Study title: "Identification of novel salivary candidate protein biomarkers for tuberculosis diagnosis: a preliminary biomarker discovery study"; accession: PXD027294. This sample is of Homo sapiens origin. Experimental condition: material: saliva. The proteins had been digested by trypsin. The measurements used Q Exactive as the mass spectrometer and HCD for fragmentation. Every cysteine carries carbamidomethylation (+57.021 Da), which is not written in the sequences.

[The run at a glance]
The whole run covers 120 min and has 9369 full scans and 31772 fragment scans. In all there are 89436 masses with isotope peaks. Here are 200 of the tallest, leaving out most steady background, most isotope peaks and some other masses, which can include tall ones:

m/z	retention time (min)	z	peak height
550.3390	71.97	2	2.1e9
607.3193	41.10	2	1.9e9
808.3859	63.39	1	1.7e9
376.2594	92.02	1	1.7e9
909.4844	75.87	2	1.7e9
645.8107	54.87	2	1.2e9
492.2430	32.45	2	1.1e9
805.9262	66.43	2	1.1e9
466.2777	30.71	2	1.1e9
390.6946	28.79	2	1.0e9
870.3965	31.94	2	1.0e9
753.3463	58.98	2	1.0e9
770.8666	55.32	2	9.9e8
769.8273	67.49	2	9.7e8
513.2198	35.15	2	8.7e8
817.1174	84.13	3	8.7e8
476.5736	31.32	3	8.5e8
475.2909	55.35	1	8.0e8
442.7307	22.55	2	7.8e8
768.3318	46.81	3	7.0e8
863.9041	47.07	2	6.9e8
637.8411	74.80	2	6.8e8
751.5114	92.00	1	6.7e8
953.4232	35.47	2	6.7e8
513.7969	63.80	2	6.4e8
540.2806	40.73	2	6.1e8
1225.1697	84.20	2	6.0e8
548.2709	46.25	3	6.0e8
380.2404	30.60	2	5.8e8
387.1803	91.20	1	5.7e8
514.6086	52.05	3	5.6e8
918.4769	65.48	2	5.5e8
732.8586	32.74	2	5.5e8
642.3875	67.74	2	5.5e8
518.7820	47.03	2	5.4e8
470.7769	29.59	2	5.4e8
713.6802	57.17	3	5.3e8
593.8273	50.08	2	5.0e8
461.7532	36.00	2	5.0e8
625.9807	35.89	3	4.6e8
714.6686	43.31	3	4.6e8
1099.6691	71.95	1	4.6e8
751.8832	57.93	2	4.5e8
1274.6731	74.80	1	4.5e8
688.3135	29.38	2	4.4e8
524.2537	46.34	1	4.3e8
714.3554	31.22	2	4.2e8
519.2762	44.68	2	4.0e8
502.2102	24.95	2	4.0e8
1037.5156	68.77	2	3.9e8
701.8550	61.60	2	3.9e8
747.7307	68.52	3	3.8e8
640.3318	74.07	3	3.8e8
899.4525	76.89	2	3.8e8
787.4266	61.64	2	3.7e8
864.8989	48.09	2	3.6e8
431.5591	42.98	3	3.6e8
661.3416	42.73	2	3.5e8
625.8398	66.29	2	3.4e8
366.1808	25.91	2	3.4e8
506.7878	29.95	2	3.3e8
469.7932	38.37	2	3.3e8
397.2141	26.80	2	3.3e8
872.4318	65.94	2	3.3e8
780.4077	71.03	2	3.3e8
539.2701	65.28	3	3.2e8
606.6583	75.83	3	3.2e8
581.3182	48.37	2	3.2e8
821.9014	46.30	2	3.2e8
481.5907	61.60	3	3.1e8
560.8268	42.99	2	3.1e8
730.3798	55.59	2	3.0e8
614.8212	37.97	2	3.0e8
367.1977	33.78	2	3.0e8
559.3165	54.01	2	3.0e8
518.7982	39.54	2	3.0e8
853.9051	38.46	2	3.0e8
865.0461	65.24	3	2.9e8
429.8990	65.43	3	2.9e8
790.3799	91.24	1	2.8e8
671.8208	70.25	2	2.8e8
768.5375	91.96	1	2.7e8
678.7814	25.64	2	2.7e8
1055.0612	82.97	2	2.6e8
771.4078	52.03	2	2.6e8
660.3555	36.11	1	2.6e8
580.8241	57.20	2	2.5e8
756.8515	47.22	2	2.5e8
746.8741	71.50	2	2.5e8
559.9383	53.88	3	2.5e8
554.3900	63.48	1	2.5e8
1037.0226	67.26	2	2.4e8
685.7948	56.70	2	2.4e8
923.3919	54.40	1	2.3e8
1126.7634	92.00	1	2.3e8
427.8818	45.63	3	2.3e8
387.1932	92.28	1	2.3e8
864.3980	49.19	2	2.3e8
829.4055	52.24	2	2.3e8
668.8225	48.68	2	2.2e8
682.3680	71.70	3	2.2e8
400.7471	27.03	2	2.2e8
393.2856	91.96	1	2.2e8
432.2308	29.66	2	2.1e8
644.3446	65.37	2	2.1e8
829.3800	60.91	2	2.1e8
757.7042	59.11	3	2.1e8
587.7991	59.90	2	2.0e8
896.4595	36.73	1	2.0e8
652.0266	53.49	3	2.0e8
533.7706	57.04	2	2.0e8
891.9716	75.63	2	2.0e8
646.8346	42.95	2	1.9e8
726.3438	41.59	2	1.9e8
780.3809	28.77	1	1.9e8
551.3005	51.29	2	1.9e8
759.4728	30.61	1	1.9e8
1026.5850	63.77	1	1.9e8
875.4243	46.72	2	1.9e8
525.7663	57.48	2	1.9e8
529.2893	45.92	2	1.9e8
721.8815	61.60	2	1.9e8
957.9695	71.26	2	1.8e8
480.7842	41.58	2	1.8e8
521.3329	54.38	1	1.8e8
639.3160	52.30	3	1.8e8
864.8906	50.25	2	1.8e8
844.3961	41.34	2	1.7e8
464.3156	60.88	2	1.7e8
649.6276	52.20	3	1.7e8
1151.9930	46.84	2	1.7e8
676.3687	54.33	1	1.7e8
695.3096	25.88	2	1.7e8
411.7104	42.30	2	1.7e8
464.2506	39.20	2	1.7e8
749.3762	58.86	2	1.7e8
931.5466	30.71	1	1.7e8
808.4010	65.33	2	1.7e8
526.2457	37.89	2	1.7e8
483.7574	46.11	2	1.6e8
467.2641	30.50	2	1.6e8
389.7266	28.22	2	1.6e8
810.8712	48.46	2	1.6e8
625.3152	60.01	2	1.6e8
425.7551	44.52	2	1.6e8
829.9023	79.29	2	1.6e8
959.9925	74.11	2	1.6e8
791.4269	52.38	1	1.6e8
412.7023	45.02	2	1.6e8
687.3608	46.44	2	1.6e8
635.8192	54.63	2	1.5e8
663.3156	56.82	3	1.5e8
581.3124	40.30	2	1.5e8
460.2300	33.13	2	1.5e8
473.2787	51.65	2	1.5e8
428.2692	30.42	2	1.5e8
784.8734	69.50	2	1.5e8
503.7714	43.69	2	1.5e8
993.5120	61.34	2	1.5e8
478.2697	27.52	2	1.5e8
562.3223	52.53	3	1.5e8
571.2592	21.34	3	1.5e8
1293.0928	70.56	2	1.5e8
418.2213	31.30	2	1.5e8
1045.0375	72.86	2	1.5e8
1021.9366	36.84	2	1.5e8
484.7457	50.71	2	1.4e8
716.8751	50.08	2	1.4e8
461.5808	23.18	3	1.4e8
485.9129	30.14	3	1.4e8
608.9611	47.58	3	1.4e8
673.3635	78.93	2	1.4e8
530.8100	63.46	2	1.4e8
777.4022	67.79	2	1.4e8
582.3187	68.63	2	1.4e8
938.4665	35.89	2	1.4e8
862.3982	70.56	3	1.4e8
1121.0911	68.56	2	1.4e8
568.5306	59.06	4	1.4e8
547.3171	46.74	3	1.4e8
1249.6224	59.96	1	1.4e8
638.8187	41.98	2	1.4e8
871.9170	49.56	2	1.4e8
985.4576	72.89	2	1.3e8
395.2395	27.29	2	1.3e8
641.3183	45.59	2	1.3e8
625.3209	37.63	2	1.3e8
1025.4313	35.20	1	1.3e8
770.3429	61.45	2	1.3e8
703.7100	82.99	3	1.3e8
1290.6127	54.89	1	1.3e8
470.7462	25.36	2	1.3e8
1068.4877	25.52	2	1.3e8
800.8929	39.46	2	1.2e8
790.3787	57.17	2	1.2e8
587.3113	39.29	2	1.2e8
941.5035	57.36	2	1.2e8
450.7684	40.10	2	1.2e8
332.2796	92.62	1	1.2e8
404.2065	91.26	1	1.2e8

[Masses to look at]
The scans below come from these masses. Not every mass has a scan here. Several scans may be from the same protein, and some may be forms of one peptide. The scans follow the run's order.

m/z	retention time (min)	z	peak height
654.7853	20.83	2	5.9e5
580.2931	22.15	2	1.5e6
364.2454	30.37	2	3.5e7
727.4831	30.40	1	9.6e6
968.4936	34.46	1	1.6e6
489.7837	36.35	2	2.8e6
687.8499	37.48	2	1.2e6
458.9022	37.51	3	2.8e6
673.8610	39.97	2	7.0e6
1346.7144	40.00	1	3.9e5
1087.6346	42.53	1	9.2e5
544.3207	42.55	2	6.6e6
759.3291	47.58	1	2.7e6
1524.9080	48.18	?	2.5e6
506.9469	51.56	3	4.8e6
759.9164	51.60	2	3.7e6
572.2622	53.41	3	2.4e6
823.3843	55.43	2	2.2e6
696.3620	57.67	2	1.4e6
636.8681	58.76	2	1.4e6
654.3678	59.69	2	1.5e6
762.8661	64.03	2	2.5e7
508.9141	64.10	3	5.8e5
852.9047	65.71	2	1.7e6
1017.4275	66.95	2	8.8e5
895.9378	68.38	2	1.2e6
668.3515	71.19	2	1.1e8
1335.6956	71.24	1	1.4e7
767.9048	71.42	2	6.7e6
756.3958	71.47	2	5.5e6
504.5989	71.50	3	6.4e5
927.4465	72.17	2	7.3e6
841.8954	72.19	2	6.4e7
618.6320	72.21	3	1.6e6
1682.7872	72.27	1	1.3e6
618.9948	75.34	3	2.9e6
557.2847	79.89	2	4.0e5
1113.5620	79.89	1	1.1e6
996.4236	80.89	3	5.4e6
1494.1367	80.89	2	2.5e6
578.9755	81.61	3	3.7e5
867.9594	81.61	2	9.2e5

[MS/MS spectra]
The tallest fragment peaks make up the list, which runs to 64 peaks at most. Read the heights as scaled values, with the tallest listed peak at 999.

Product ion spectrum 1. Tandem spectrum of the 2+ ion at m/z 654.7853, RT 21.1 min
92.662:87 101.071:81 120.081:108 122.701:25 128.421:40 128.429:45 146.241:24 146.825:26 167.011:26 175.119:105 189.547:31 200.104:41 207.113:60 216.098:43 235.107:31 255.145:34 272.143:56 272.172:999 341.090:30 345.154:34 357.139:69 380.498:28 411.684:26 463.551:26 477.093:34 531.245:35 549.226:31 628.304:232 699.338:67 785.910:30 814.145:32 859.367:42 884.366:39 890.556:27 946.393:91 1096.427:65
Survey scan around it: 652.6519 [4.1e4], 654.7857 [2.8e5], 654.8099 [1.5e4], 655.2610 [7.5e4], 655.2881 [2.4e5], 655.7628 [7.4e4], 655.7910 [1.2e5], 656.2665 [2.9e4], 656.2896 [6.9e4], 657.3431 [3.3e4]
Candidate: FSQSCAPGSDPR
Conf.: 99%
Annotation: [(272.172, "y2"), (628.304, "y6"), (120.081, "Imm-F"), (175.119, "y1"), (946.393, "y9"), (101.071, "Imm-Q"), (357.139, "int. PGSD"), (699.338, "y7"), (207.113, "a2"), (216.098, "int. SQ"), (859.367, "y8"), (531.245, "y5"), (345.154, "b3-H2O"), (255.145, "y2-NH3"), (235.107, "b2")]

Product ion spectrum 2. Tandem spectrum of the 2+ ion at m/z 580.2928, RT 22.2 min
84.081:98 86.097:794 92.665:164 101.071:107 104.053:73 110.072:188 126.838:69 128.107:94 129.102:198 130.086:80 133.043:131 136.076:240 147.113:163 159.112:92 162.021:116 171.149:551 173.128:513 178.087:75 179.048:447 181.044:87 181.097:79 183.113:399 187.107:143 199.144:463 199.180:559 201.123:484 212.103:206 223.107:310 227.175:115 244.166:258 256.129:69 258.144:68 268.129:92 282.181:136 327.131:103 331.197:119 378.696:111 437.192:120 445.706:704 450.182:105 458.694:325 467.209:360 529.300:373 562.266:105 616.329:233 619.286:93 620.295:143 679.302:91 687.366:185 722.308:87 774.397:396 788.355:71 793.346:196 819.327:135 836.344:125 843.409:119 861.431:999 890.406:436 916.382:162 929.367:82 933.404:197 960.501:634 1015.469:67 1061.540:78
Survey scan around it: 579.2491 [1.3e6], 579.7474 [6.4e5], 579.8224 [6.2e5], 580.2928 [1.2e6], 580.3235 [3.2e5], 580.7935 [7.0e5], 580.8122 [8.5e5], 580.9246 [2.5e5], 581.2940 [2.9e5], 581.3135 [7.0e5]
Candidate: ILPNDECK[+43.0058]K
Conf.: 70%
Annotation: [(86.097, "Imm-L/I"), (199.180, "a2"), (467.209, "y7++"), (458.694, "y7-NH3++"), (129.102, "y1-H2O"), (933.404, "y7"), (147.113, "y1"), (916.382, "y7-NH3"), (819.327, "y6-NH3"), (133.043, "Imm-C(cam)"), (836.344, "y6"), (227.175, "b2"), (327.131, "int. PND"), (84.081, "Imm-K-NH3"), (722.308, "y5"), (130.086, "y1-NH3")]

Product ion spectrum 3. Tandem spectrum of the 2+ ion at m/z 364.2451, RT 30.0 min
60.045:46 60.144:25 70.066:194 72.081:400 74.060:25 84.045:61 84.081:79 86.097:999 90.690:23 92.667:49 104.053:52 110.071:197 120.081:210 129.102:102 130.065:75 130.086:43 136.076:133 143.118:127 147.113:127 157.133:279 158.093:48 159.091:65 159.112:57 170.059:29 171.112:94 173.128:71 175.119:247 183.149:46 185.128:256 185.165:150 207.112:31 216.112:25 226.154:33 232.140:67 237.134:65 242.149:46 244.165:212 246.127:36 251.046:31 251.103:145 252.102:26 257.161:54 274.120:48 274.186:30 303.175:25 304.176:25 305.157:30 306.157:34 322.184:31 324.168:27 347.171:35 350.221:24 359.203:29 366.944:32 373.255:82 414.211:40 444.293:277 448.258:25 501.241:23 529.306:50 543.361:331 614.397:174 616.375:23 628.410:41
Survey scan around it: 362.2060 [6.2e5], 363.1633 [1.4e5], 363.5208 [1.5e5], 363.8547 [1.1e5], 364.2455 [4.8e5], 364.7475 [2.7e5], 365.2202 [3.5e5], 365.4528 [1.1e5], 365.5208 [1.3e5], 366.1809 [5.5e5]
Candidate: LAVAVVR
Conf.: 99%
Annotation: [(86.097, "Imm-L/I"), (72.081, "Imm-V"), (543.361, "y5"), (157.133, "a2"), (444.293, "y4"), (185.128, "b2"), (175.119, "y1"), (614.397, "y6"), (143.118, "int. AV-CO"), (171.112, "int. AV"), (373.255, "y3"), (257.161, "y2-NH3"), (158.093, "y1-NH3"), (242.149, "int. AVA"), (274.186, "y2")]

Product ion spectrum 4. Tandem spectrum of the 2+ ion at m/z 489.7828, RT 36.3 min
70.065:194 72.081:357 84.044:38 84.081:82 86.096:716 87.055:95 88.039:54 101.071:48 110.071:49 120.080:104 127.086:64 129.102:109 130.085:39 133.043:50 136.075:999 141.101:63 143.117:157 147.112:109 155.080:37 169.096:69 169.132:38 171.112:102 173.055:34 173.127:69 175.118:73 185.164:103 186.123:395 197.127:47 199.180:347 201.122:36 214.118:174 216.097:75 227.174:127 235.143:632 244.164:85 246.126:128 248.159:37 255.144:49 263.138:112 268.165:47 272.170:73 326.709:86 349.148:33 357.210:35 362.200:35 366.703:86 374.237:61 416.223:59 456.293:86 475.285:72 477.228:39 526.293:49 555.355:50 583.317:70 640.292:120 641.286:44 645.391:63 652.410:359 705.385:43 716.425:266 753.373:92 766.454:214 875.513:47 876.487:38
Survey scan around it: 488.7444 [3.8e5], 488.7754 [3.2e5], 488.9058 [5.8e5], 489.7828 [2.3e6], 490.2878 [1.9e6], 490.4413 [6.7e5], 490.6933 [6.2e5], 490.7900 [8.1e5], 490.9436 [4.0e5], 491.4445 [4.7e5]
Candidate: YVAGITNLK
Conf.: 70%
Annotation: [(136.075, "Imm-Y"), (86.096, "Imm-L/I"), (235.143, "a2"), (72.081, "Imm-V"), (716.425, "y7"), (143.117, "int. VA-CO"), (263.138, "b2"), (129.102, "y1-H2O"), (147.112, "y1"), (171.112, "int. VA"), (87.055, "Imm-N"), (84.081, "Imm-K-NH3"), (216.097, "int. TN"), (475.285, "y4"), (645.391, "y6"), (374.237, "y3"), (130.085, "y1-NH3"), (357.210, "y3-NH3")]

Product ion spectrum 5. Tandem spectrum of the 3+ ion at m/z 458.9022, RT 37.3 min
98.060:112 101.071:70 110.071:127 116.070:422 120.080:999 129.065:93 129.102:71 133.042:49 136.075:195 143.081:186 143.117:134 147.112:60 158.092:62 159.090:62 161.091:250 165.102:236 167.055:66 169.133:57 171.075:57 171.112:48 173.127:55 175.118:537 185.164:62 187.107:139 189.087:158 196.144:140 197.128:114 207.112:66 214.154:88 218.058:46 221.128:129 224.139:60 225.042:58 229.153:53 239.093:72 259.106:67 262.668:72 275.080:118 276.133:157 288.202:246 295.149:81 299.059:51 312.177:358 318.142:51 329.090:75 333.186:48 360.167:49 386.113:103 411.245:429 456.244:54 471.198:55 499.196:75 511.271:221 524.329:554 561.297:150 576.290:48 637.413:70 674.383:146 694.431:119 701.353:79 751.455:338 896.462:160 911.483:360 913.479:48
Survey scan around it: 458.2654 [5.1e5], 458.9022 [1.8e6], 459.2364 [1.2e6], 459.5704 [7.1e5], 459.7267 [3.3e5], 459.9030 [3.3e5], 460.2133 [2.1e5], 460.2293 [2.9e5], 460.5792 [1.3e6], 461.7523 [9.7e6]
Candidate: STFQCGGILVHR
Conf.: 99%
Annotation: [(120.080, "Imm-F"), (524.329, "y4"), (175.118, "y1"), (411.245, "y3"), (911.483, "y8"), (312.177, "y2"), (751.455, "y7"), (161.091, "a2"), (189.087, "b2"), (276.133, "int. FQ"), (143.117, "int. GI-CO"), (110.071, "Imm-H"), (694.431, "y6"), (275.080, "int. CGG"), (295.149, "y2-NH3"), (262.668, "y4++"), (101.071, "Imm-Q"), (637.413, "y5"), (158.092, "y1-NH3"), (171.075, "b2-H2O"), (456.244, "y8++"), (318.142, "b3-H2O"), (133.042, "Imm-C(cam)"), (171.112, "int. GI"), (218.058, "int. CG")]

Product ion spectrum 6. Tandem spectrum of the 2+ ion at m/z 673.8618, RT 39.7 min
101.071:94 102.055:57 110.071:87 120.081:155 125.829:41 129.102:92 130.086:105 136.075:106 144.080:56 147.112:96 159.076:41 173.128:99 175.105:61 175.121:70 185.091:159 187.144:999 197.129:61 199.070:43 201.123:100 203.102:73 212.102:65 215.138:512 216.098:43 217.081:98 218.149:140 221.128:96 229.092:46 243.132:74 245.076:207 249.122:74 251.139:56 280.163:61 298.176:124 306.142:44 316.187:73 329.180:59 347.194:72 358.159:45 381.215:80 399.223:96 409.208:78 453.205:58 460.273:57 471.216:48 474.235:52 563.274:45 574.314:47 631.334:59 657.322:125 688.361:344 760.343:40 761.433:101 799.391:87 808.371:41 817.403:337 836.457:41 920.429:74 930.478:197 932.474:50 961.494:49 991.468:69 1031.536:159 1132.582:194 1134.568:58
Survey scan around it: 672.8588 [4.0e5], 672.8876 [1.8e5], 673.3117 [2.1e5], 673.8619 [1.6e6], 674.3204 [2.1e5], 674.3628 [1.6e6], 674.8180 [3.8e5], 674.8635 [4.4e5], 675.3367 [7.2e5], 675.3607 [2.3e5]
Candidate: TLTTLEGGNLEAK
Conf.: 99%
Annotation: [(187.144, "a2"), (215.138, "b2"), (688.361, "y7"), (817.403, "y8"), (930.478, "y9"), (1132.582, "y11"), (185.091, "int. TT-H2O"), (1031.536, "y10"), (218.149, "y2"), (298.176, "b3-H2O"), (130.086, "y1-NH3"), (201.123, "y2-NH3"), (147.112, "y1"), (399.223, "b4-H2O"), (129.102, "y1-H2O"), (799.391, "y8-H2O"), (409.208, "y8++"), (243.132, "int. LE"), (316.187, "b3"), (203.102, "int. TT"), (347.194, "y3"), (197.129, "b2-H2O"), (631.334, "y6"), (329.180, "y3-H2O"), (460.273, "y4"), (102.055, "Imm-E"), (574.314, "y5"), (229.092, "int. GGN")]

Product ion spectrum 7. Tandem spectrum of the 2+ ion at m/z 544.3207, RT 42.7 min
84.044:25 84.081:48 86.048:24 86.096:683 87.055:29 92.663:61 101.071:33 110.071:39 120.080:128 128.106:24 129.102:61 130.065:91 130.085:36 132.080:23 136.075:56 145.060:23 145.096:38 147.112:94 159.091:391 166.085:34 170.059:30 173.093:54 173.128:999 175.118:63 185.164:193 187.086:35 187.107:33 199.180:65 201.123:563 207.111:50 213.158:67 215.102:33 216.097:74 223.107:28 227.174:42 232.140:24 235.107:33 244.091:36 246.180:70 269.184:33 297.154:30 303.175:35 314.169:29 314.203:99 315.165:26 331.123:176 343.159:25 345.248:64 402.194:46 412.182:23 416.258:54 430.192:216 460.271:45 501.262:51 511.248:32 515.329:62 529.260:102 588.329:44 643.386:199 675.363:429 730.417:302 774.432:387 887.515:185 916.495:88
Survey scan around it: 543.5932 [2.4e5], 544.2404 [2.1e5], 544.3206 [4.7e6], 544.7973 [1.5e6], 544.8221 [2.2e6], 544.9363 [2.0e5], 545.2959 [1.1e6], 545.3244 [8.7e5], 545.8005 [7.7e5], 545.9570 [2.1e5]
Candidate: SLIVSQDVVK
Conf.: 99%
Annotation: [(173.128, "a2"), (86.096, "Imm-L/I"), (201.123, "b2"), (675.363, "y6"), (774.432, "y7"), (430.192, "int. VSQD"), (185.164, "int. IV-CO"), (887.515, "y8"), (331.123, "int. SQD"), (314.203, "b3"), (147.112, "y1"), (216.097, "int. SQ"), (246.180, "y2"), (213.158, "int. IV"), (199.180, "int. LI-CO"), (345.248, "y3"), (129.102, "y1-H2O"), (84.081, "Imm-K-NH3"), (460.271, "y4"), (588.329, "y5"), (227.174, "int. LI"), (244.091, "int. QD"), (130.085, "y1-NH3"), (101.071, "Imm-Q"), (215.102, "int. DV"), (187.107, "int. VS"), (297.154, "int. VSQ-H2O"), (314.169, "int. DVV"), (315.165, "int. VSQ"), (343.159, "int. QDV"), (84.044, "Imm-Q-NH3")]

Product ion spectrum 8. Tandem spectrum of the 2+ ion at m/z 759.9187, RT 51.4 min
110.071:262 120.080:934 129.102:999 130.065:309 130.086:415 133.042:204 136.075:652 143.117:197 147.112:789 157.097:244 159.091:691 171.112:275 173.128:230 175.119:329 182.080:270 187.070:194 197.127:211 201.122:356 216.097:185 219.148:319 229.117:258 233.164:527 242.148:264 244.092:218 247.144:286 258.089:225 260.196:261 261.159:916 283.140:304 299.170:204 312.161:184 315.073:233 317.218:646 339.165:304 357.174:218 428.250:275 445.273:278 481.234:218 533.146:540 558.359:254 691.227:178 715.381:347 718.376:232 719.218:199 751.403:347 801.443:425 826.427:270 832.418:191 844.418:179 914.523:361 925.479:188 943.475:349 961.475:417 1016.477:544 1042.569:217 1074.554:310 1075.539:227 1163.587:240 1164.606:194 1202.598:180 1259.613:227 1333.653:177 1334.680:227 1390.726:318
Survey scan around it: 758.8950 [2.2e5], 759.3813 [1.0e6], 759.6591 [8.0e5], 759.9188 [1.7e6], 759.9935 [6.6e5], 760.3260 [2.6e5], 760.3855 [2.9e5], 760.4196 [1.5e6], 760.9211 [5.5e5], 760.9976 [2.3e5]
Candidate: KGGSFQLNELQGLK
Conf.: 99%
Annotation: [(129.102, "y1-H2O"), (120.080, "Imm-F"), (147.112, "y1"), (317.218, "y3"), (801.443, "y7"), (961.475, "b9"), (130.086, "y1-NH3"), (914.523, "y8"), (943.475, "b9-H2O"), (751.403, "precursor-NH3++"), (1390.726, "y13"), (1074.554, "b10"), (339.165, "int. LNE-H2O"), (445.273, "y4"), (428.250, "y4-NH3"), (260.196, "y2"), (558.359, "y5"), (718.376, "b7"), (1259.613, "b12"), (357.174, "int. LNE"), (481.234, "b9++"), (1042.569, "y9"), (299.170, "int. LQG"), (832.418, "b8"), (312.161, "b4-H2O"), (1202.598, "b11")]

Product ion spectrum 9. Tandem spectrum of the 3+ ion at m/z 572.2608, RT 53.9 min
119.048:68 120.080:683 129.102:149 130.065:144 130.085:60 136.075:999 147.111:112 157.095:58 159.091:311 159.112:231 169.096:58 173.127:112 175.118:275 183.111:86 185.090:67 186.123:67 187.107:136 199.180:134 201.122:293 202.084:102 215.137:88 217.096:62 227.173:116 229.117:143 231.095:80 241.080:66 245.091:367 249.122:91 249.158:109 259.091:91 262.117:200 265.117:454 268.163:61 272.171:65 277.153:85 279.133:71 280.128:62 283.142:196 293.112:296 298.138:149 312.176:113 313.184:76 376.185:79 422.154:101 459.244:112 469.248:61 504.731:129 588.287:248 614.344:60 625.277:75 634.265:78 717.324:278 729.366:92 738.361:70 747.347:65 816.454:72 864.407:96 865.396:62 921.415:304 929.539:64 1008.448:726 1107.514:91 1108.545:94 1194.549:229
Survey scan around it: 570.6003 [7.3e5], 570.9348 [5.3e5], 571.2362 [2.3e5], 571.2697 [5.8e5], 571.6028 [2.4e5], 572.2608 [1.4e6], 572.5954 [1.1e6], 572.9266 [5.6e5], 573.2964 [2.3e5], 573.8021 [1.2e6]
Candidate: YEEVSVSGFEEFHR
Conf.: 99%
Annotation: [(136.075, "Imm-Y"), (1008.448, "y8"), (120.080, "Imm-F"), (265.117, "a2"), (921.415, "y7"), (293.112, "b2"), (201.122, "int. EV-CO"), (717.324, "y5"), (175.118, "y1"), (588.287, "y4"), (159.112, "int. VS-CO"), (1194.549, "y10"), (229.117, "int. EV"), (187.107, "int. VS"), (504.731, "y8++"), (312.176, "y2"), (459.244, "y3"), (422.154, "b3"), (259.091, "int. EE"), (1107.514, "y9"), (231.095, "int. EE-CO"), (241.080, "int. EE-H2O"), (169.096, "int. VS-H2O")]

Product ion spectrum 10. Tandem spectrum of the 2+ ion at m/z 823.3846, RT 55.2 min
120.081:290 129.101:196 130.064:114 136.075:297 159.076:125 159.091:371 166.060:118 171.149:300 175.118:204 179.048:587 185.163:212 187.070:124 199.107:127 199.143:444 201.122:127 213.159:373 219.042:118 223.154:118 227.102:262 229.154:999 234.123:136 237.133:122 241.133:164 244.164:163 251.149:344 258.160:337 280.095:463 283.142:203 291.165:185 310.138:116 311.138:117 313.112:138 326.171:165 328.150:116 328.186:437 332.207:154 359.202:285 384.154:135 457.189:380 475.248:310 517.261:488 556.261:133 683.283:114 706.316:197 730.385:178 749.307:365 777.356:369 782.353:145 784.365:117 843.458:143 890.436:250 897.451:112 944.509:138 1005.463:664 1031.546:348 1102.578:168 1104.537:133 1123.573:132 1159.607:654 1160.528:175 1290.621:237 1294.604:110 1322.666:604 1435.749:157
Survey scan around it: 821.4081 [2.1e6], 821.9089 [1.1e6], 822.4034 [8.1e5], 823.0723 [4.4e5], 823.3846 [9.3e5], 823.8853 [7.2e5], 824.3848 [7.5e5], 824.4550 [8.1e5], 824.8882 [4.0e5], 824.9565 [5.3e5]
Candidate: VVELPTEEPEVGSTC
Conf.: 90%
Annotation: [(179.048, "y1"), (280.095, "y2"), (199.143, "b2"), (328.186, "b3"), (749.307, "y7"), (171.149, "a2"), (897.451, "b8")]

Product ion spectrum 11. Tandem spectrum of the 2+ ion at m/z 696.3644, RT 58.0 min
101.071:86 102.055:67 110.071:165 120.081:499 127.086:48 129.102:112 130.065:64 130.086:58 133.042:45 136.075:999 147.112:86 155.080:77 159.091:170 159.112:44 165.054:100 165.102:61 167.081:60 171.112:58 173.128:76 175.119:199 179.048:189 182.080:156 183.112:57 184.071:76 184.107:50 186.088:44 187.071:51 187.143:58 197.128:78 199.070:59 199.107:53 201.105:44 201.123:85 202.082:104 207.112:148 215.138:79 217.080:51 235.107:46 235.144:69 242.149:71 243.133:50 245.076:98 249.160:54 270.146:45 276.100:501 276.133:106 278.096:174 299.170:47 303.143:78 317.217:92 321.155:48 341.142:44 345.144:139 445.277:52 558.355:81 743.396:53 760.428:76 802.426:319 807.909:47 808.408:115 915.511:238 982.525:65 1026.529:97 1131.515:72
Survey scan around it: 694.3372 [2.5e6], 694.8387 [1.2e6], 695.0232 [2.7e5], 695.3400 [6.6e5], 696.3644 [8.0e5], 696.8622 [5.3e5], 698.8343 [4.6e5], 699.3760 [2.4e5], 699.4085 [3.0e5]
Against scan 8, the neutral mass is about 127.11 Da lighter. The peaks in common include scan 8's y1, y3, y4 and y5.
Candidate: GGSFQLN[+0.9840]ELQGLK
Conf.: 95%
Annotation: [(120.081, "Imm-F"), (802.426, "y7"), (915.511, "y8"), (129.102, "y1-H2O"), (202.082, "b3"), (317.217, "y3"), (101.071, "Imm-Q"), (147.112, "y1"), (558.355, "y5"), (184.071, "b3-H2O"), (102.055, "Imm-E"), (130.086, "y1-NH3"), (445.277, "y4"), (299.170, "int. LQG")]

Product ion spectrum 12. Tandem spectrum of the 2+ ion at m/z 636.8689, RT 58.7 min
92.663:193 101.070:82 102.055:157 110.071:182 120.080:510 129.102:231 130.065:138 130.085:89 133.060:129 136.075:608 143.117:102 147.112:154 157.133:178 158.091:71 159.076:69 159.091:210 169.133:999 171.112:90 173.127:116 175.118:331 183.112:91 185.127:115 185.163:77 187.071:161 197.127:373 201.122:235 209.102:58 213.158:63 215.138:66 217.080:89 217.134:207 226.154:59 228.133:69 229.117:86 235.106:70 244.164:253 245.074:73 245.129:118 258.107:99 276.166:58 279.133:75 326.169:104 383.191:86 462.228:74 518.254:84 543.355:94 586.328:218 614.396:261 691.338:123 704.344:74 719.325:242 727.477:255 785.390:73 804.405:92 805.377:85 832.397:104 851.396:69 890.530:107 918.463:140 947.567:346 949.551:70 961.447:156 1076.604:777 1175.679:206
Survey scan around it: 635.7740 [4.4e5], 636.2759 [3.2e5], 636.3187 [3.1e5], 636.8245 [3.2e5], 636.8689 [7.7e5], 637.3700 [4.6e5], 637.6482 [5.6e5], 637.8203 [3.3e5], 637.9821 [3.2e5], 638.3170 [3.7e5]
Compared with scan 3, this peptide measures about 545.25 Da heavier. Recurring here: scan 3's y1, y5 and y6.
Candidate: PVEGYLAVAVVR
Conf.: 99%
Annotation: [(169.133, "a2"), (1076.604, "y10"), (136.075, "Imm-Y"), (197.127, "b2"), (947.567, "y9"), (175.118, "y1"), (614.396, "y6"), (727.477, "y7"), (201.122, "int. VE-CO"), (1175.679, "y11"), (157.133, "int. LA-CO"), (187.071, "int. EG"), (102.055, "Imm-E"), (185.127, "int. LA"), (326.169, "b3"), (143.117, "int. AV-CO"), (543.355, "y5"), (171.112, "int. AV"), (229.117, "int. VE"), (383.191, "b4"), (158.091, "y1-NH3"), (159.076, "int. EG-CO")]

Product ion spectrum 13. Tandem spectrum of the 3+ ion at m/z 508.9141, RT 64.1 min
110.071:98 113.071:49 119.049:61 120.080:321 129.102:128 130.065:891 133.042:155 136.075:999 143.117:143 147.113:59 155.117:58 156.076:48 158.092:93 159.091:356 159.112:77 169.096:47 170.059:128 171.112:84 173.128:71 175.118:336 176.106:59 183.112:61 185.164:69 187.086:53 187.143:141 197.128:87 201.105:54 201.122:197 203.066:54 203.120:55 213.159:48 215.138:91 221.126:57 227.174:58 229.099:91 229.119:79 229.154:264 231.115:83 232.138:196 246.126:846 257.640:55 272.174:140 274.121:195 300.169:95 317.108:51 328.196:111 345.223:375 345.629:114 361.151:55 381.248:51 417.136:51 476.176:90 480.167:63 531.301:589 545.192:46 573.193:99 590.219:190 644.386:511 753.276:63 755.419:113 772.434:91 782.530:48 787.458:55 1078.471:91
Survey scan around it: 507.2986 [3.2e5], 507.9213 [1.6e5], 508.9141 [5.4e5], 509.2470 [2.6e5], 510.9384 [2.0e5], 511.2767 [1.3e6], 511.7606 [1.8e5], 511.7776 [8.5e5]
Candidate: CISDNYQLWLGR
Conf.: 99%
Annotation: [(136.075, "Imm-Y"), (246.126, "a2"), (531.301, "y4"), (644.386, "y5"), (345.223, "y3"), (159.091, "Imm-W"), (175.118, "y1"), (201.122, "int. IS"), (232.138, "y2"), (274.121, "b2"), (590.219, "b5"), (133.042, "a1"), (143.117, "int. LG-CO"), (272.174, "int. LW-CO"), (755.419, "y6-NH3"), (328.196, "y3-NH3"), (573.193, "b5-NH3"), (300.169, "int. LW"), (158.092, "y1-NH3"), (772.434, "y6"), (476.176, "b4"), (171.112, "int. LG"), (173.128, "int. IS-CO"), (753.276, "b6"), (480.167, "int. SDNY"), (183.112, "int. IS-H2O"), (257.640, "y4-NH3++"), (361.151, "b3"), (203.066, "int. SD"), (317.108, "int. SDN")]

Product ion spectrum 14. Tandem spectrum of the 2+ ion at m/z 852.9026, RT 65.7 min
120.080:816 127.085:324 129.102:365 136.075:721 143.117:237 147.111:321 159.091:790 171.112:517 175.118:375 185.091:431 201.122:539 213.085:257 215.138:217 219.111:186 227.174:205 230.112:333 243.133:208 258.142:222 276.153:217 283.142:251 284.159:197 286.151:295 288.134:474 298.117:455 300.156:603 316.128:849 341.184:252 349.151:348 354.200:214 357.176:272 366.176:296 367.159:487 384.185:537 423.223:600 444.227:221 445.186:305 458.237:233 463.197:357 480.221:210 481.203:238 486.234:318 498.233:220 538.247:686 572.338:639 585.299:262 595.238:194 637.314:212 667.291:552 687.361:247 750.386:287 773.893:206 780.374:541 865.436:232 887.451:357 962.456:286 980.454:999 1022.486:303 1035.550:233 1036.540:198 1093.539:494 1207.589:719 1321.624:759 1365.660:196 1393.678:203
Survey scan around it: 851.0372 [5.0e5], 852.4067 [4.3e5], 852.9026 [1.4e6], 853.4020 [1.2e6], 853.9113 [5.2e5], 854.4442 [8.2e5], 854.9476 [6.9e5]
Candidate: DPK[+43.0058]NNLEALEDFEK
Conf.: 75%
Close rivals: [+43.0058]-DPKNNLEALEDFEK (prob. 15%)
Annotation, assuming the first: [(980.454, "y8"), (120.080, "Imm-F"), (1321.624, "y11"), (1207.589, "y10"), (538.247, "y4"), (423.223, "y3"), (667.291, "y5"), (780.374, "y6"), (384.185, "b3"), (1093.539, "y9"), (367.159, "b3-NH3"), (185.091, "a2"), (129.102, "y1-H2O"), (147.111, "y1"), (366.176, "b3-H2O"), (286.151, "int. K[+43.0058]N"), (962.456, "y8-H2O"), (357.176, "int. NLE"), (213.085, "b2"), (481.203, "b4-NH3"), (258.142, "y2-H2O"), (498.233, "b4"), (276.153, "y2"), (215.138, "int. LE-CO"), (480.221, "b4-H2O"), (243.133, "int. LE"), (595.238, "b5-NH3")]

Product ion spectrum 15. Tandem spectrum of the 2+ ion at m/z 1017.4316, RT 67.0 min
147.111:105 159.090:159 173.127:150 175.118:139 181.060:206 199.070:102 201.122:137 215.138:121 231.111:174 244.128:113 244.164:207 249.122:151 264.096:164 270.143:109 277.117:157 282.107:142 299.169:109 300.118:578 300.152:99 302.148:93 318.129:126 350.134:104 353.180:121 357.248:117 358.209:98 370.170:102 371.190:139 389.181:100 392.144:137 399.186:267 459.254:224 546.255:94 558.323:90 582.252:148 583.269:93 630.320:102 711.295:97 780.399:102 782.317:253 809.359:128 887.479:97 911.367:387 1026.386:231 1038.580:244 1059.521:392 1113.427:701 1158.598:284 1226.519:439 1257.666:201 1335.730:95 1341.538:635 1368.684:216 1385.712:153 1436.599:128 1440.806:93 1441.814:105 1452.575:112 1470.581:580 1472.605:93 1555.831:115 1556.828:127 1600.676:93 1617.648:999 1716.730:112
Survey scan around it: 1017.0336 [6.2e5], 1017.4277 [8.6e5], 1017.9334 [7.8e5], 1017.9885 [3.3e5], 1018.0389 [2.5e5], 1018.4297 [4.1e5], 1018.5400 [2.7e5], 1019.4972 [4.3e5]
Candidate: ESTVFEDLSDEAERDEY
Conf.: 99%
Annotation: [(1617.648, "y13"), (1113.427, "y9"), (1341.538, "y11"), (1470.581, "y12"), (300.118, "b3-H2O"), (1226.519, "y10"), (911.367, "y7"), (399.186, "b4-H2O"), (782.317, "y6"), (1026.386, "y8"), (277.117, "int. FE"), (249.122, "int. FE-CO"), (173.127, "int. TV-CO"), (582.252, "y4"), (392.144, "int. FED"), (201.122, "int. TV"), (318.129, "b3"), (1452.575, "b13"), (1716.730, "y14"), (199.070, "b2-H2O"), (711.295, "y5"), (546.255, "b5-H2O")]

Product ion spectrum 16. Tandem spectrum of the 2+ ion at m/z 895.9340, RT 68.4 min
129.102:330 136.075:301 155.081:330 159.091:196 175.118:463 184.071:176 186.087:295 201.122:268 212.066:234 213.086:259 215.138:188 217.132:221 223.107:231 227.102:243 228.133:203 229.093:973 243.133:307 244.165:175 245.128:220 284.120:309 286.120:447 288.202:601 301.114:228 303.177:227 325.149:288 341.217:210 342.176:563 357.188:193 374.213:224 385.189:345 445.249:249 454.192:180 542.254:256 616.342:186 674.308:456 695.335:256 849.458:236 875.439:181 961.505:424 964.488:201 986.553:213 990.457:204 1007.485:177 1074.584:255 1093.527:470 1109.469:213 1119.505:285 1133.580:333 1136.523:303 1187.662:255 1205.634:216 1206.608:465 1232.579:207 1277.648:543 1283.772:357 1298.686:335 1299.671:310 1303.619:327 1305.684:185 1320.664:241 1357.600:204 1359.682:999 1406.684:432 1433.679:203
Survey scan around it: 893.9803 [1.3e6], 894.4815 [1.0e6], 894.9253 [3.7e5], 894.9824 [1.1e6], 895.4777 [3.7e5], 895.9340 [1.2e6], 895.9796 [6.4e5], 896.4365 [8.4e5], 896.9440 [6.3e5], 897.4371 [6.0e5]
Candidate: NNLEALEDFEK[+43.0058]AAGAR
Conf.: 75%
Annotation: [(229.093, "b2"), (342.176, "b3"), (175.118, "y1"), (1303.619, "y12-NH3"), (1136.523, "y10"), (325.149, "b3-NH3"), (1119.505, "y10-NH3"), (542.254, "b5"), (445.249, "y5"), (1320.664, "y12"), (212.066, "b2-NH3"), (303.177, "y3"), (374.213, "y4"), (1232.579, "y11-NH3"), (990.457, "y9-NH3"), (357.188, "y4-NH3"), (616.342, "y6"), (875.439, "y8-NH3"), (454.192, "b4-NH3"), (1007.485, "y9")]

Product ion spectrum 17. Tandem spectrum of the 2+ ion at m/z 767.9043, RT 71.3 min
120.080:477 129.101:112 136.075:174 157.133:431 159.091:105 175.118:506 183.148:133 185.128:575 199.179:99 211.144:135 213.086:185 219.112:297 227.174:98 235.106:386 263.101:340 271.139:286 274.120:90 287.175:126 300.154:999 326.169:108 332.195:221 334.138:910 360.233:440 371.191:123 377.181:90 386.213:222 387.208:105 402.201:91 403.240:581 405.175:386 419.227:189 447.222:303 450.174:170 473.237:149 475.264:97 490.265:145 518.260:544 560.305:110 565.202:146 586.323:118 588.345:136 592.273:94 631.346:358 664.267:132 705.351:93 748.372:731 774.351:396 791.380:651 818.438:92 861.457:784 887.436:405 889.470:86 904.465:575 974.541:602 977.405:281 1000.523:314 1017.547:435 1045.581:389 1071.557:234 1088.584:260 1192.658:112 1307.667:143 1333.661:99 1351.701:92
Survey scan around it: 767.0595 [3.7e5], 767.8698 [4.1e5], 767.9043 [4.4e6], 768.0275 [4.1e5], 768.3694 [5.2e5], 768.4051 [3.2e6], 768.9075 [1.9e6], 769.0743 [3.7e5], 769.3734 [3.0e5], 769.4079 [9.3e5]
Candidate: no reliable match

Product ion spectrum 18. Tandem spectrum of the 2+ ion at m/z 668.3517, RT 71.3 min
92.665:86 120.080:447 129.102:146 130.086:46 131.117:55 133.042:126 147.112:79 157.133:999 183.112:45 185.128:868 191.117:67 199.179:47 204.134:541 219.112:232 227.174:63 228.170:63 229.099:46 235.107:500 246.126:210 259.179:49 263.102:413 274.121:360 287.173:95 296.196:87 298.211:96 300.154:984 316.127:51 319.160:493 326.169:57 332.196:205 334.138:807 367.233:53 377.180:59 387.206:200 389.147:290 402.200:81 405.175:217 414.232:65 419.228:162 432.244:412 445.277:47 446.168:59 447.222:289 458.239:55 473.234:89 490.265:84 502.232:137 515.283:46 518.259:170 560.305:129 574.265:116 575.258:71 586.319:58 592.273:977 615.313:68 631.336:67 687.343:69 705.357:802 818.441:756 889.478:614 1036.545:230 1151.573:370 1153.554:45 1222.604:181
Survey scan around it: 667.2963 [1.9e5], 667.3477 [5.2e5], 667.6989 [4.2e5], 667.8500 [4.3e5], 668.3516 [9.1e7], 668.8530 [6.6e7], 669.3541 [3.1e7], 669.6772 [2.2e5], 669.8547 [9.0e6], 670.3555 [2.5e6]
Candidate: LADFALLCLDGK
Conf.: 99%
Annotation: [(157.133, "a2"), (300.154, "b3"), (592.273, "y5"), (185.128, "b2"), (334.138, "int. ADF"), (705.357, "y6"), (818.441, "y7"), (889.478, "y8"), (204.134, "y2"), (235.107, "int. DF-CO"), (319.160, "y3"), (120.080, "Imm-F"), (263.102, "int. DF"), (432.244, "y4"), (1151.573, "y10"), (274.121, "int. LC"), (389.147, "int. CLD"), (447.222, "b4"), (219.112, "int. FA"), (1036.545, "y9"), (405.175, "int. ADFA"), (246.126, "int. LC-CO"), (332.196, "int. FAL"), (387.206, "int. LLC"), (1222.604, "y11"), (518.259, "b5"), (419.228, "a4"), (129.102, "y1-H2O"), (502.232, "int. LCLD"), (133.042, "Imm-C(cam)"), (574.265, "y5-H2O"), (298.211, "int. ALL"), (490.265, "a5"), (147.112, "y1"), (687.343, "y6-H2O"), (191.117, "int. FA-CO"), (631.336, "b6"), (414.232, "y4-H2O"), (227.174, "int. LL"), (446.168, "int. CLDG"), (458.239, "int. ALLC"), (199.179, "int. LL-CO"), (445.277, "int. FALL"), (130.086, "y1-NH3")]

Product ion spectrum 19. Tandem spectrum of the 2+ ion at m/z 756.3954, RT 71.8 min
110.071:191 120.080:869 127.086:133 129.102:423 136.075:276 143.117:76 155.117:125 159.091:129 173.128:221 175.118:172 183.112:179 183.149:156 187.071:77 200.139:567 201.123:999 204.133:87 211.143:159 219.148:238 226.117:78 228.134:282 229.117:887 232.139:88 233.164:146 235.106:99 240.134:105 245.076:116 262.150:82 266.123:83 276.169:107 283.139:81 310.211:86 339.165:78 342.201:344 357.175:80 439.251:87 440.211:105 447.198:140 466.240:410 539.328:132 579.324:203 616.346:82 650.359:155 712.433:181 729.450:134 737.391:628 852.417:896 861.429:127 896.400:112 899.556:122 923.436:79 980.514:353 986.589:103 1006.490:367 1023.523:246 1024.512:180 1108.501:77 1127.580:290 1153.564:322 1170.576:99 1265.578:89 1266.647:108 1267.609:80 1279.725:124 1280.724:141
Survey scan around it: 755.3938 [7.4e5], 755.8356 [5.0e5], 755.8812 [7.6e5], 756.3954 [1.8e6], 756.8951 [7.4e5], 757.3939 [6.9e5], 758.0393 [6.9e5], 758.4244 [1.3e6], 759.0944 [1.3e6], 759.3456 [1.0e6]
Candidate: DLLFK[+43.0058]DSAIGFSR
Conf.: 90%
Annotation: [(201.123, "a2"), (852.417, "y8"), (229.117, "b2"), (120.080, "Imm-F"), (737.391, "y7"), (466.240, "y4"), (1006.490, "y9-NH3"), (342.201, "b3"), (1153.564, "y10-NH3"), (1023.523, "y9"), (579.324, "y5"), (175.118, "y1"), (650.359, "y6"), (1266.647, "y11-NH3"), (235.106, "int. FS"), (1170.576, "y10"), (262.150, "y2")]

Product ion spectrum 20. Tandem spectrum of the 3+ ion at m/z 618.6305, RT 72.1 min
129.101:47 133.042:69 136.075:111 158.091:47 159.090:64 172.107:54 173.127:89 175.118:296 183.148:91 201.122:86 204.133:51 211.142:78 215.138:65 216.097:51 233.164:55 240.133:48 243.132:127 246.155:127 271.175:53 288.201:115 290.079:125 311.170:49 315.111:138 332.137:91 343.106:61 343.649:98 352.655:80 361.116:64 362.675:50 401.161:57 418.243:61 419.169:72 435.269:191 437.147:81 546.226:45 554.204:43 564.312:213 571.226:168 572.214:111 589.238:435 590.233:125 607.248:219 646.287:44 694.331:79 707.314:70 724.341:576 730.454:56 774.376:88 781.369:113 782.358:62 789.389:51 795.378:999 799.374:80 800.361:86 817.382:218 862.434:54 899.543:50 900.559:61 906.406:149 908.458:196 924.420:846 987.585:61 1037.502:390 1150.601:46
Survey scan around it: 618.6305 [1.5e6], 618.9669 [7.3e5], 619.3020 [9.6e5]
Candidate: [+43.0058]-KCSTSPLLEACEFLR
Conf.: 85%
Annotation: [(795.378, "y6"), (924.420, "y7"), (724.341, "y5"), (589.238, "b5-H2O"), (1037.502, "y8"), (175.118, "y1"), (607.248, "b5"), (817.382, "b7"), (564.312, "y4"), (435.269, "y3"), (906.406, "y7-H2O"), (315.111, "b2-NH3"), (243.132, "int. LE"), (290.079, "int. CE"), (288.201, "y2"), (343.649, "b6-H2O++"), (183.148, "int. PL-CO"), (332.137, "b2"), (800.361, "b7-NH3"), (437.147, "int. CEF"), (799.374, "b7-H2O"), (352.655, "b6++"), (211.142, "int. PL"), (419.169, "b3"), (707.314, "y5-NH3"), (133.042, "Imm-C(cam)"), (215.138, "int. LE-CO"), (361.116, "int. EAC"), (418.243, "y3-NH3"), (343.106, "int. EAC-H2O"), (401.161, "b3-H2O"), (172.107, "b1"), (271.175, "y2-NH3"), (789.389, "a7"), (362.675, "y5++"), (158.091, "y1-NH3")]

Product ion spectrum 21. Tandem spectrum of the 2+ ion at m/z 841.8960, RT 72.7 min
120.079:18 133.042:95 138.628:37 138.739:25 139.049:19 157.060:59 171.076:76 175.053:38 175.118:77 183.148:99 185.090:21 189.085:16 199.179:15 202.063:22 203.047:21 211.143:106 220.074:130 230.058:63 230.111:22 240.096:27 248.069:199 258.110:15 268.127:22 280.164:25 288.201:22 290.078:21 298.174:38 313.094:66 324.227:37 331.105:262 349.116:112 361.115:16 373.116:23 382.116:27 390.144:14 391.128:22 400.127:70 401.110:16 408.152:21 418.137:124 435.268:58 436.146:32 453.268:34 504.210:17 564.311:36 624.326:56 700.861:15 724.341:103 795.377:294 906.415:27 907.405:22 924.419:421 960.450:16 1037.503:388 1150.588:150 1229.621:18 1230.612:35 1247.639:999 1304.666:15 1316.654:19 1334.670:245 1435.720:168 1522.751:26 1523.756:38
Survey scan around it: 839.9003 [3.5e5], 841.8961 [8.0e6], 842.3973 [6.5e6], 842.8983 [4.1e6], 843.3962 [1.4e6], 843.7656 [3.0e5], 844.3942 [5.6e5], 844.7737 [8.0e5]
Compared with scan 20, this peptide measures about 171.09 Da lighter. Shared peaks include that scan's y1, y2, y3, y4, y5, y6, y7 and y8. Moved by the same mass: that scan's b5 to 436.146 (b4 here).
Candidate: CSTSPLLEACEFLR
Conf.: 99%
Annotation: [(1247.639, "y10"), (924.419, "y7"), (1037.503, "y8"), (795.377, "y6"), (331.105, "b3-H2O"), (1334.670, "y11"), (248.069, "b2"), (1435.720, "y12"), (1150.588, "y9"), (220.074, "a2"), (418.137, "b4-H2O"), (349.116, "b3"), (211.143, "int. PL"), (724.341, "y5"), (183.148, "int. PL-CO"), (133.042, "a1"), (175.118, "y1"), (171.076, "int. ST-H2O"), (230.058, "b2-H2O"), (435.268, "y3"), (624.326, "y10++"), (1523.756, "y13 M+1"), (298.174, "int. SPL"), (324.227, "int. PLL"), (564.311, "y4"), (1230.612, "y10-NH3"), (453.268, "int. PLLE"), (436.146, "b4"), (906.415, "y7-H2O"), (1522.751, "y13"), (280.164, "int. SPL-H2O"), (288.201, "y2"), (290.078, "int. CE"), (185.090, "int. SP"), (408.152, "a4"), (1316.654, "y11-H2O"), (120.079, "Imm-F"), (1229.621, "y10-H2O"), (361.115, "int. EAC"), (189.085, "int. ST")]

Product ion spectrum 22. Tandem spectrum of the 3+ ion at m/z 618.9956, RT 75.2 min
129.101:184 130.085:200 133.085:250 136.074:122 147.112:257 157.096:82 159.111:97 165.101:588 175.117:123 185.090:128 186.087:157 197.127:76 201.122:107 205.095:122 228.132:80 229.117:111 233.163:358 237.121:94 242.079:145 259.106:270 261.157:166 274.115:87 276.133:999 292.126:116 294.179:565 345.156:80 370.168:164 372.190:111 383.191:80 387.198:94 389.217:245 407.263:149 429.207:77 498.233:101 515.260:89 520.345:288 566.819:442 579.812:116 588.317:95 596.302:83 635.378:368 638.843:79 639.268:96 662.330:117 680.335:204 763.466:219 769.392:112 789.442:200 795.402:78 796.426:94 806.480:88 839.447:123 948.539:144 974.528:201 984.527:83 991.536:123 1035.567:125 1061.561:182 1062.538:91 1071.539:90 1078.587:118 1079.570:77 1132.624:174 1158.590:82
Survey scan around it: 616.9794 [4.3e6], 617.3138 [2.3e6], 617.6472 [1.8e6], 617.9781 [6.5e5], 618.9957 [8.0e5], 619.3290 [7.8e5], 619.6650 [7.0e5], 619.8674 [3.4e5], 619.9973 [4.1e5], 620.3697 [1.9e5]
Candidate: no peptide assigned

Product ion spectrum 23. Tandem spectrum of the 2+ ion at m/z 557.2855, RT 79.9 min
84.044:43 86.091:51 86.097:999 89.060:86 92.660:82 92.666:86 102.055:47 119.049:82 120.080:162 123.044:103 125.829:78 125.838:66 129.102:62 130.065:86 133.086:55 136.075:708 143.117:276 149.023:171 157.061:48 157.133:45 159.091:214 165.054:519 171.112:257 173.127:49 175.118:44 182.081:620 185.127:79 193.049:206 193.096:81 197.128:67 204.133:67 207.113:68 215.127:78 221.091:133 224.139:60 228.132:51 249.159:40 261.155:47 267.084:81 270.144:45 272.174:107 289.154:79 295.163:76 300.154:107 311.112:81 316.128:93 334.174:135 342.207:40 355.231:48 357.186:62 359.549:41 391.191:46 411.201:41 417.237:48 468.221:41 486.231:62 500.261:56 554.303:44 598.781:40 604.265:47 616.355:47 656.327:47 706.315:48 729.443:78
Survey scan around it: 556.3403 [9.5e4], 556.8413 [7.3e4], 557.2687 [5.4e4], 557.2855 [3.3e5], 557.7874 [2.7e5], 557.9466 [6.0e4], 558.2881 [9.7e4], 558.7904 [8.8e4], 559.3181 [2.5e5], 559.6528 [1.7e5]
Candidate: GLEWIGYIY
Conf.: 99%
Annotation: [(86.097, "Imm-L/I"), (136.075, "Imm-Y"), (182.081, "y1"), (143.117, "a2"), (171.112, "b2"), (159.091, "Imm-W"), (334.174, "int. IGY"), (221.091, "int. GY"), (300.154, "b3"), (316.128, "int. EW"), (193.096, "int. GY-CO"), (295.163, "y2"), (486.231, "b4"), (102.055, "Imm-E"), (656.327, "b6"), (84.044, "Imm-E-H2O"), (468.221, "b4-H2O")]

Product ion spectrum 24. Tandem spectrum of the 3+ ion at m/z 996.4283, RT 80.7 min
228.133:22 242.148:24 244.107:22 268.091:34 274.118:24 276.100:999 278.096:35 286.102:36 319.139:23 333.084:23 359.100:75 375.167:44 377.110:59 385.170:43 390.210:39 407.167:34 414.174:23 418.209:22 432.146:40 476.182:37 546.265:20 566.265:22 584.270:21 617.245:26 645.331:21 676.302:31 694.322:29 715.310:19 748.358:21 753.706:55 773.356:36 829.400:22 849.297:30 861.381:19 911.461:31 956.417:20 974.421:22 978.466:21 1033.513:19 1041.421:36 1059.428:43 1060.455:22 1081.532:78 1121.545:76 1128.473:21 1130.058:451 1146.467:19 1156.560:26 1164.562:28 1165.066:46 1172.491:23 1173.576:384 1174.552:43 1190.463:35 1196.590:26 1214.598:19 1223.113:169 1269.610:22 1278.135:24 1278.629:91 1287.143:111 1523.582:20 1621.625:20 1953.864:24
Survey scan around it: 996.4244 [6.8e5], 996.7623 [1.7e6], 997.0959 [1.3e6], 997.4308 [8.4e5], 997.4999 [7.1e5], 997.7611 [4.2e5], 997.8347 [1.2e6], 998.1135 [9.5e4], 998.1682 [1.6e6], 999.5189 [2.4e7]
Candidate: DTCVGDSGGPLMCDGVLQGVTSWGYVPC
Conf.: 90%
Annotation: [(276.100, "y2"), (359.100, "b3-H2O"), (377.110, "b3"), (375.167, "y3"), (1059.428, "b11"), (476.182, "b4"), (1041.421, "b11-H2O"), (1190.463, "b12"), (407.167, "int. WGY"), (849.297, "b9"), (333.084, "int. CDG"), (1621.625, "b16")]

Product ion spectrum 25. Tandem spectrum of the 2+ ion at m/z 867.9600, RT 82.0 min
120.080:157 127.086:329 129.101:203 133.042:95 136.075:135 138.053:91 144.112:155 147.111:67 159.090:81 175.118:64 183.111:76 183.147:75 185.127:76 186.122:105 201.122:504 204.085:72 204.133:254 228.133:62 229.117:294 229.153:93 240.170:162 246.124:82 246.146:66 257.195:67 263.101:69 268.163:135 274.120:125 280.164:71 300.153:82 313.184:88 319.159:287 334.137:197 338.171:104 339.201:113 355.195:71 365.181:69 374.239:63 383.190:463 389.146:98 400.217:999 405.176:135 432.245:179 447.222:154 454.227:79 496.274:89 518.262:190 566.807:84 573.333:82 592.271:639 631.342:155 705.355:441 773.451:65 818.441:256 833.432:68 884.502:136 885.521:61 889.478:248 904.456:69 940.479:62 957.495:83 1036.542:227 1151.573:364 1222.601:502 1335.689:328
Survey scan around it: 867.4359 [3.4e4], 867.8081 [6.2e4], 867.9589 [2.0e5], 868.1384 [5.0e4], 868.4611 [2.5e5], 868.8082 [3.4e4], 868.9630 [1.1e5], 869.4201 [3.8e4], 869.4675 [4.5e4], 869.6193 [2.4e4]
Relative to scan 18, this peptide measures about 399.22 Da heavier. Recurring here: scan 18's y4, y5, y6, y7, y8, y9, y10 and y11.
Candidate: DLK[+43.0058]LADFALLCLDGK
Conf.: 90%
Annotation: [(400.217, "b3"), (592.271, "y5"), (201.122, "a2"), (1222.601, "y11"), (383.190, "b3-NH3"), (705.355, "y6"), (1151.573, "y10"), (1335.689, "y12"), (229.117, "b2"), (319.159, "y3"), (818.441, "y7"), (204.133, "y2"), (889.478, "y8"), (1036.542, "y9"), (129.101, "y1-H2O"), (334.137, "int. ADF"), (432.245, "y4"), (120.080, "Imm-F"), (447.222, "int. LADF"), (405.176, "int. ADFA"), (274.120, "int. LC"), (186.122, "y2-H2O"), (389.146, "int. CLD"), (133.042, "Imm-C(cam)"), (496.274, "b4-NH3"), (300.153, "int. LAD"), (246.124, "int. LC-CO"), (185.127, "int. LA"), (263.101, "int. DF"), (147.111, "y1")]

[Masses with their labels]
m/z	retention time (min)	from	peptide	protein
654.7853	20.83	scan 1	FSQSCAPGSDPR	LTF
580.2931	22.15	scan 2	ILPNDECK[+43.0058]K (uncertain)	KLK1, if the peptide is right
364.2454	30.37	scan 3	LAVAVVR	LTF
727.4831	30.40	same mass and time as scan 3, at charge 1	LAVAVVR	LTF
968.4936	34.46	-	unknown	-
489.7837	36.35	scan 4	YVAGITNLK (uncertain)	LTF, if the peptide is right
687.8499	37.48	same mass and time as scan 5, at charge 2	STFQCGGILVHR	KLK1
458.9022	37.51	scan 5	STFQCGGILVHR	KLK1
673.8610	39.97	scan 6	TLTTLEGGNLEAK	LCN1
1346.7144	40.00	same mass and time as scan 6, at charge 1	TLTTLEGGNLEAK	LCN1
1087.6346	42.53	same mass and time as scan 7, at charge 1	SLIVSQDVVK	BPIFB1
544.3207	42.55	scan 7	SLIVSQDVVK	BPIFB1
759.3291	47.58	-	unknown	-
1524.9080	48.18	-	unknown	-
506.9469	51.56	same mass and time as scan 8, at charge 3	KGGSFQLNELQGLK	LTF
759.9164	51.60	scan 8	KGGSFQLNELQGLK	LTF
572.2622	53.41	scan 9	YEEVSVSGFEEFHR	TXNDC17
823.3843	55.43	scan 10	VVELPTEEPEVGSTC	KLK1
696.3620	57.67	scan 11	GGSFQLN[+0.9840]ELQGLK	LTF
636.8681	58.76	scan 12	PVEGYLAVAVVR	LTF
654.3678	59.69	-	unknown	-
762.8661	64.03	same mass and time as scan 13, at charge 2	CISDNYQLWLGR	KLK1
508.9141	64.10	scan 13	CISDNYQLWLGR	KLK1
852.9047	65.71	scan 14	DPK[+43.0058]NNLEALEDFEK (site uncertain)	LCN1
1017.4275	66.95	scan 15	ESTVFEDLSDEAERDEY	LTF
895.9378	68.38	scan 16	NNLEALEDFEK[+43.0058]AAGAR (uncertain)	LCN1 (or a close relative), if the peptide is right
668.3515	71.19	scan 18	LADFALLCLDGK	LTF
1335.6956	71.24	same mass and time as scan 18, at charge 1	LADFALLCLDGK	LTF
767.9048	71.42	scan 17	unknown	-
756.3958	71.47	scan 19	DLLFK[+43.0058]DSAIGFSR	LTF
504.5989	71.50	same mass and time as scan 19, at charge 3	DLLFK[+43.0058]DSAIGFSR	LTF
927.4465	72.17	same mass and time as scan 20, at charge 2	[+43.0058]-KCSTSPLLEACEFLR	LTF
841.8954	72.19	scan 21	CSTSPLLEACEFLR	LTF
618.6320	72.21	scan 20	[+43.0058]-KCSTSPLLEACEFLR	LTF
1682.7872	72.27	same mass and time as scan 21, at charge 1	CSTSPLLEACEFLR	LTF
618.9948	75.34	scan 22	unknown	-
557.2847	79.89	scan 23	GLEWIGYIY	IGHV4-31 (or a close relative)
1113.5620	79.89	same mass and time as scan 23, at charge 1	GLEWIGYIY	IGHV4-31 (or a close relative)
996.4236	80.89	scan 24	DTCVGDSGGPLMCDGVLQGVTSWGYVPC	KLK1
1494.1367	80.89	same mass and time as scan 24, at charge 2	DTCVGDSGGPLMCDGVLQGVTSWGYVPC	KLK1
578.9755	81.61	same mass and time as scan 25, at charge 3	DLK[+43.0058]LADFALLCLDGK	LTF
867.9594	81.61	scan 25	DLK[+43.0058]LADFALLCLDGK	LTF

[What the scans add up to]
- Scans 1, 3, 8, 11, 12, 15, 18, 19, 20, 21 and 25: 11 peptides of Lactotransferrin (LTF, P02788). These scans cover residues 119-132, 230-246, 316-328, 450-461, 508-519, 584-598 and 695-709 of its 710 residues. Scan 4 may belong here too.
- Scans 5, 10, 13 and 24: 4 peptides of Kallikrein-1 (KLK1, P06870). These scans cover residues 46-57, 66-77, 139-153 and 208-235 of its 262 residues. Scan 2 may belong here too.
- Scans 6 and 14: 2 peptides of Lipocalin-1 (LCN1, P31025). These scans cover residues 58-70 and 137-150 of its 176 residues. Scan 16 may belong here too.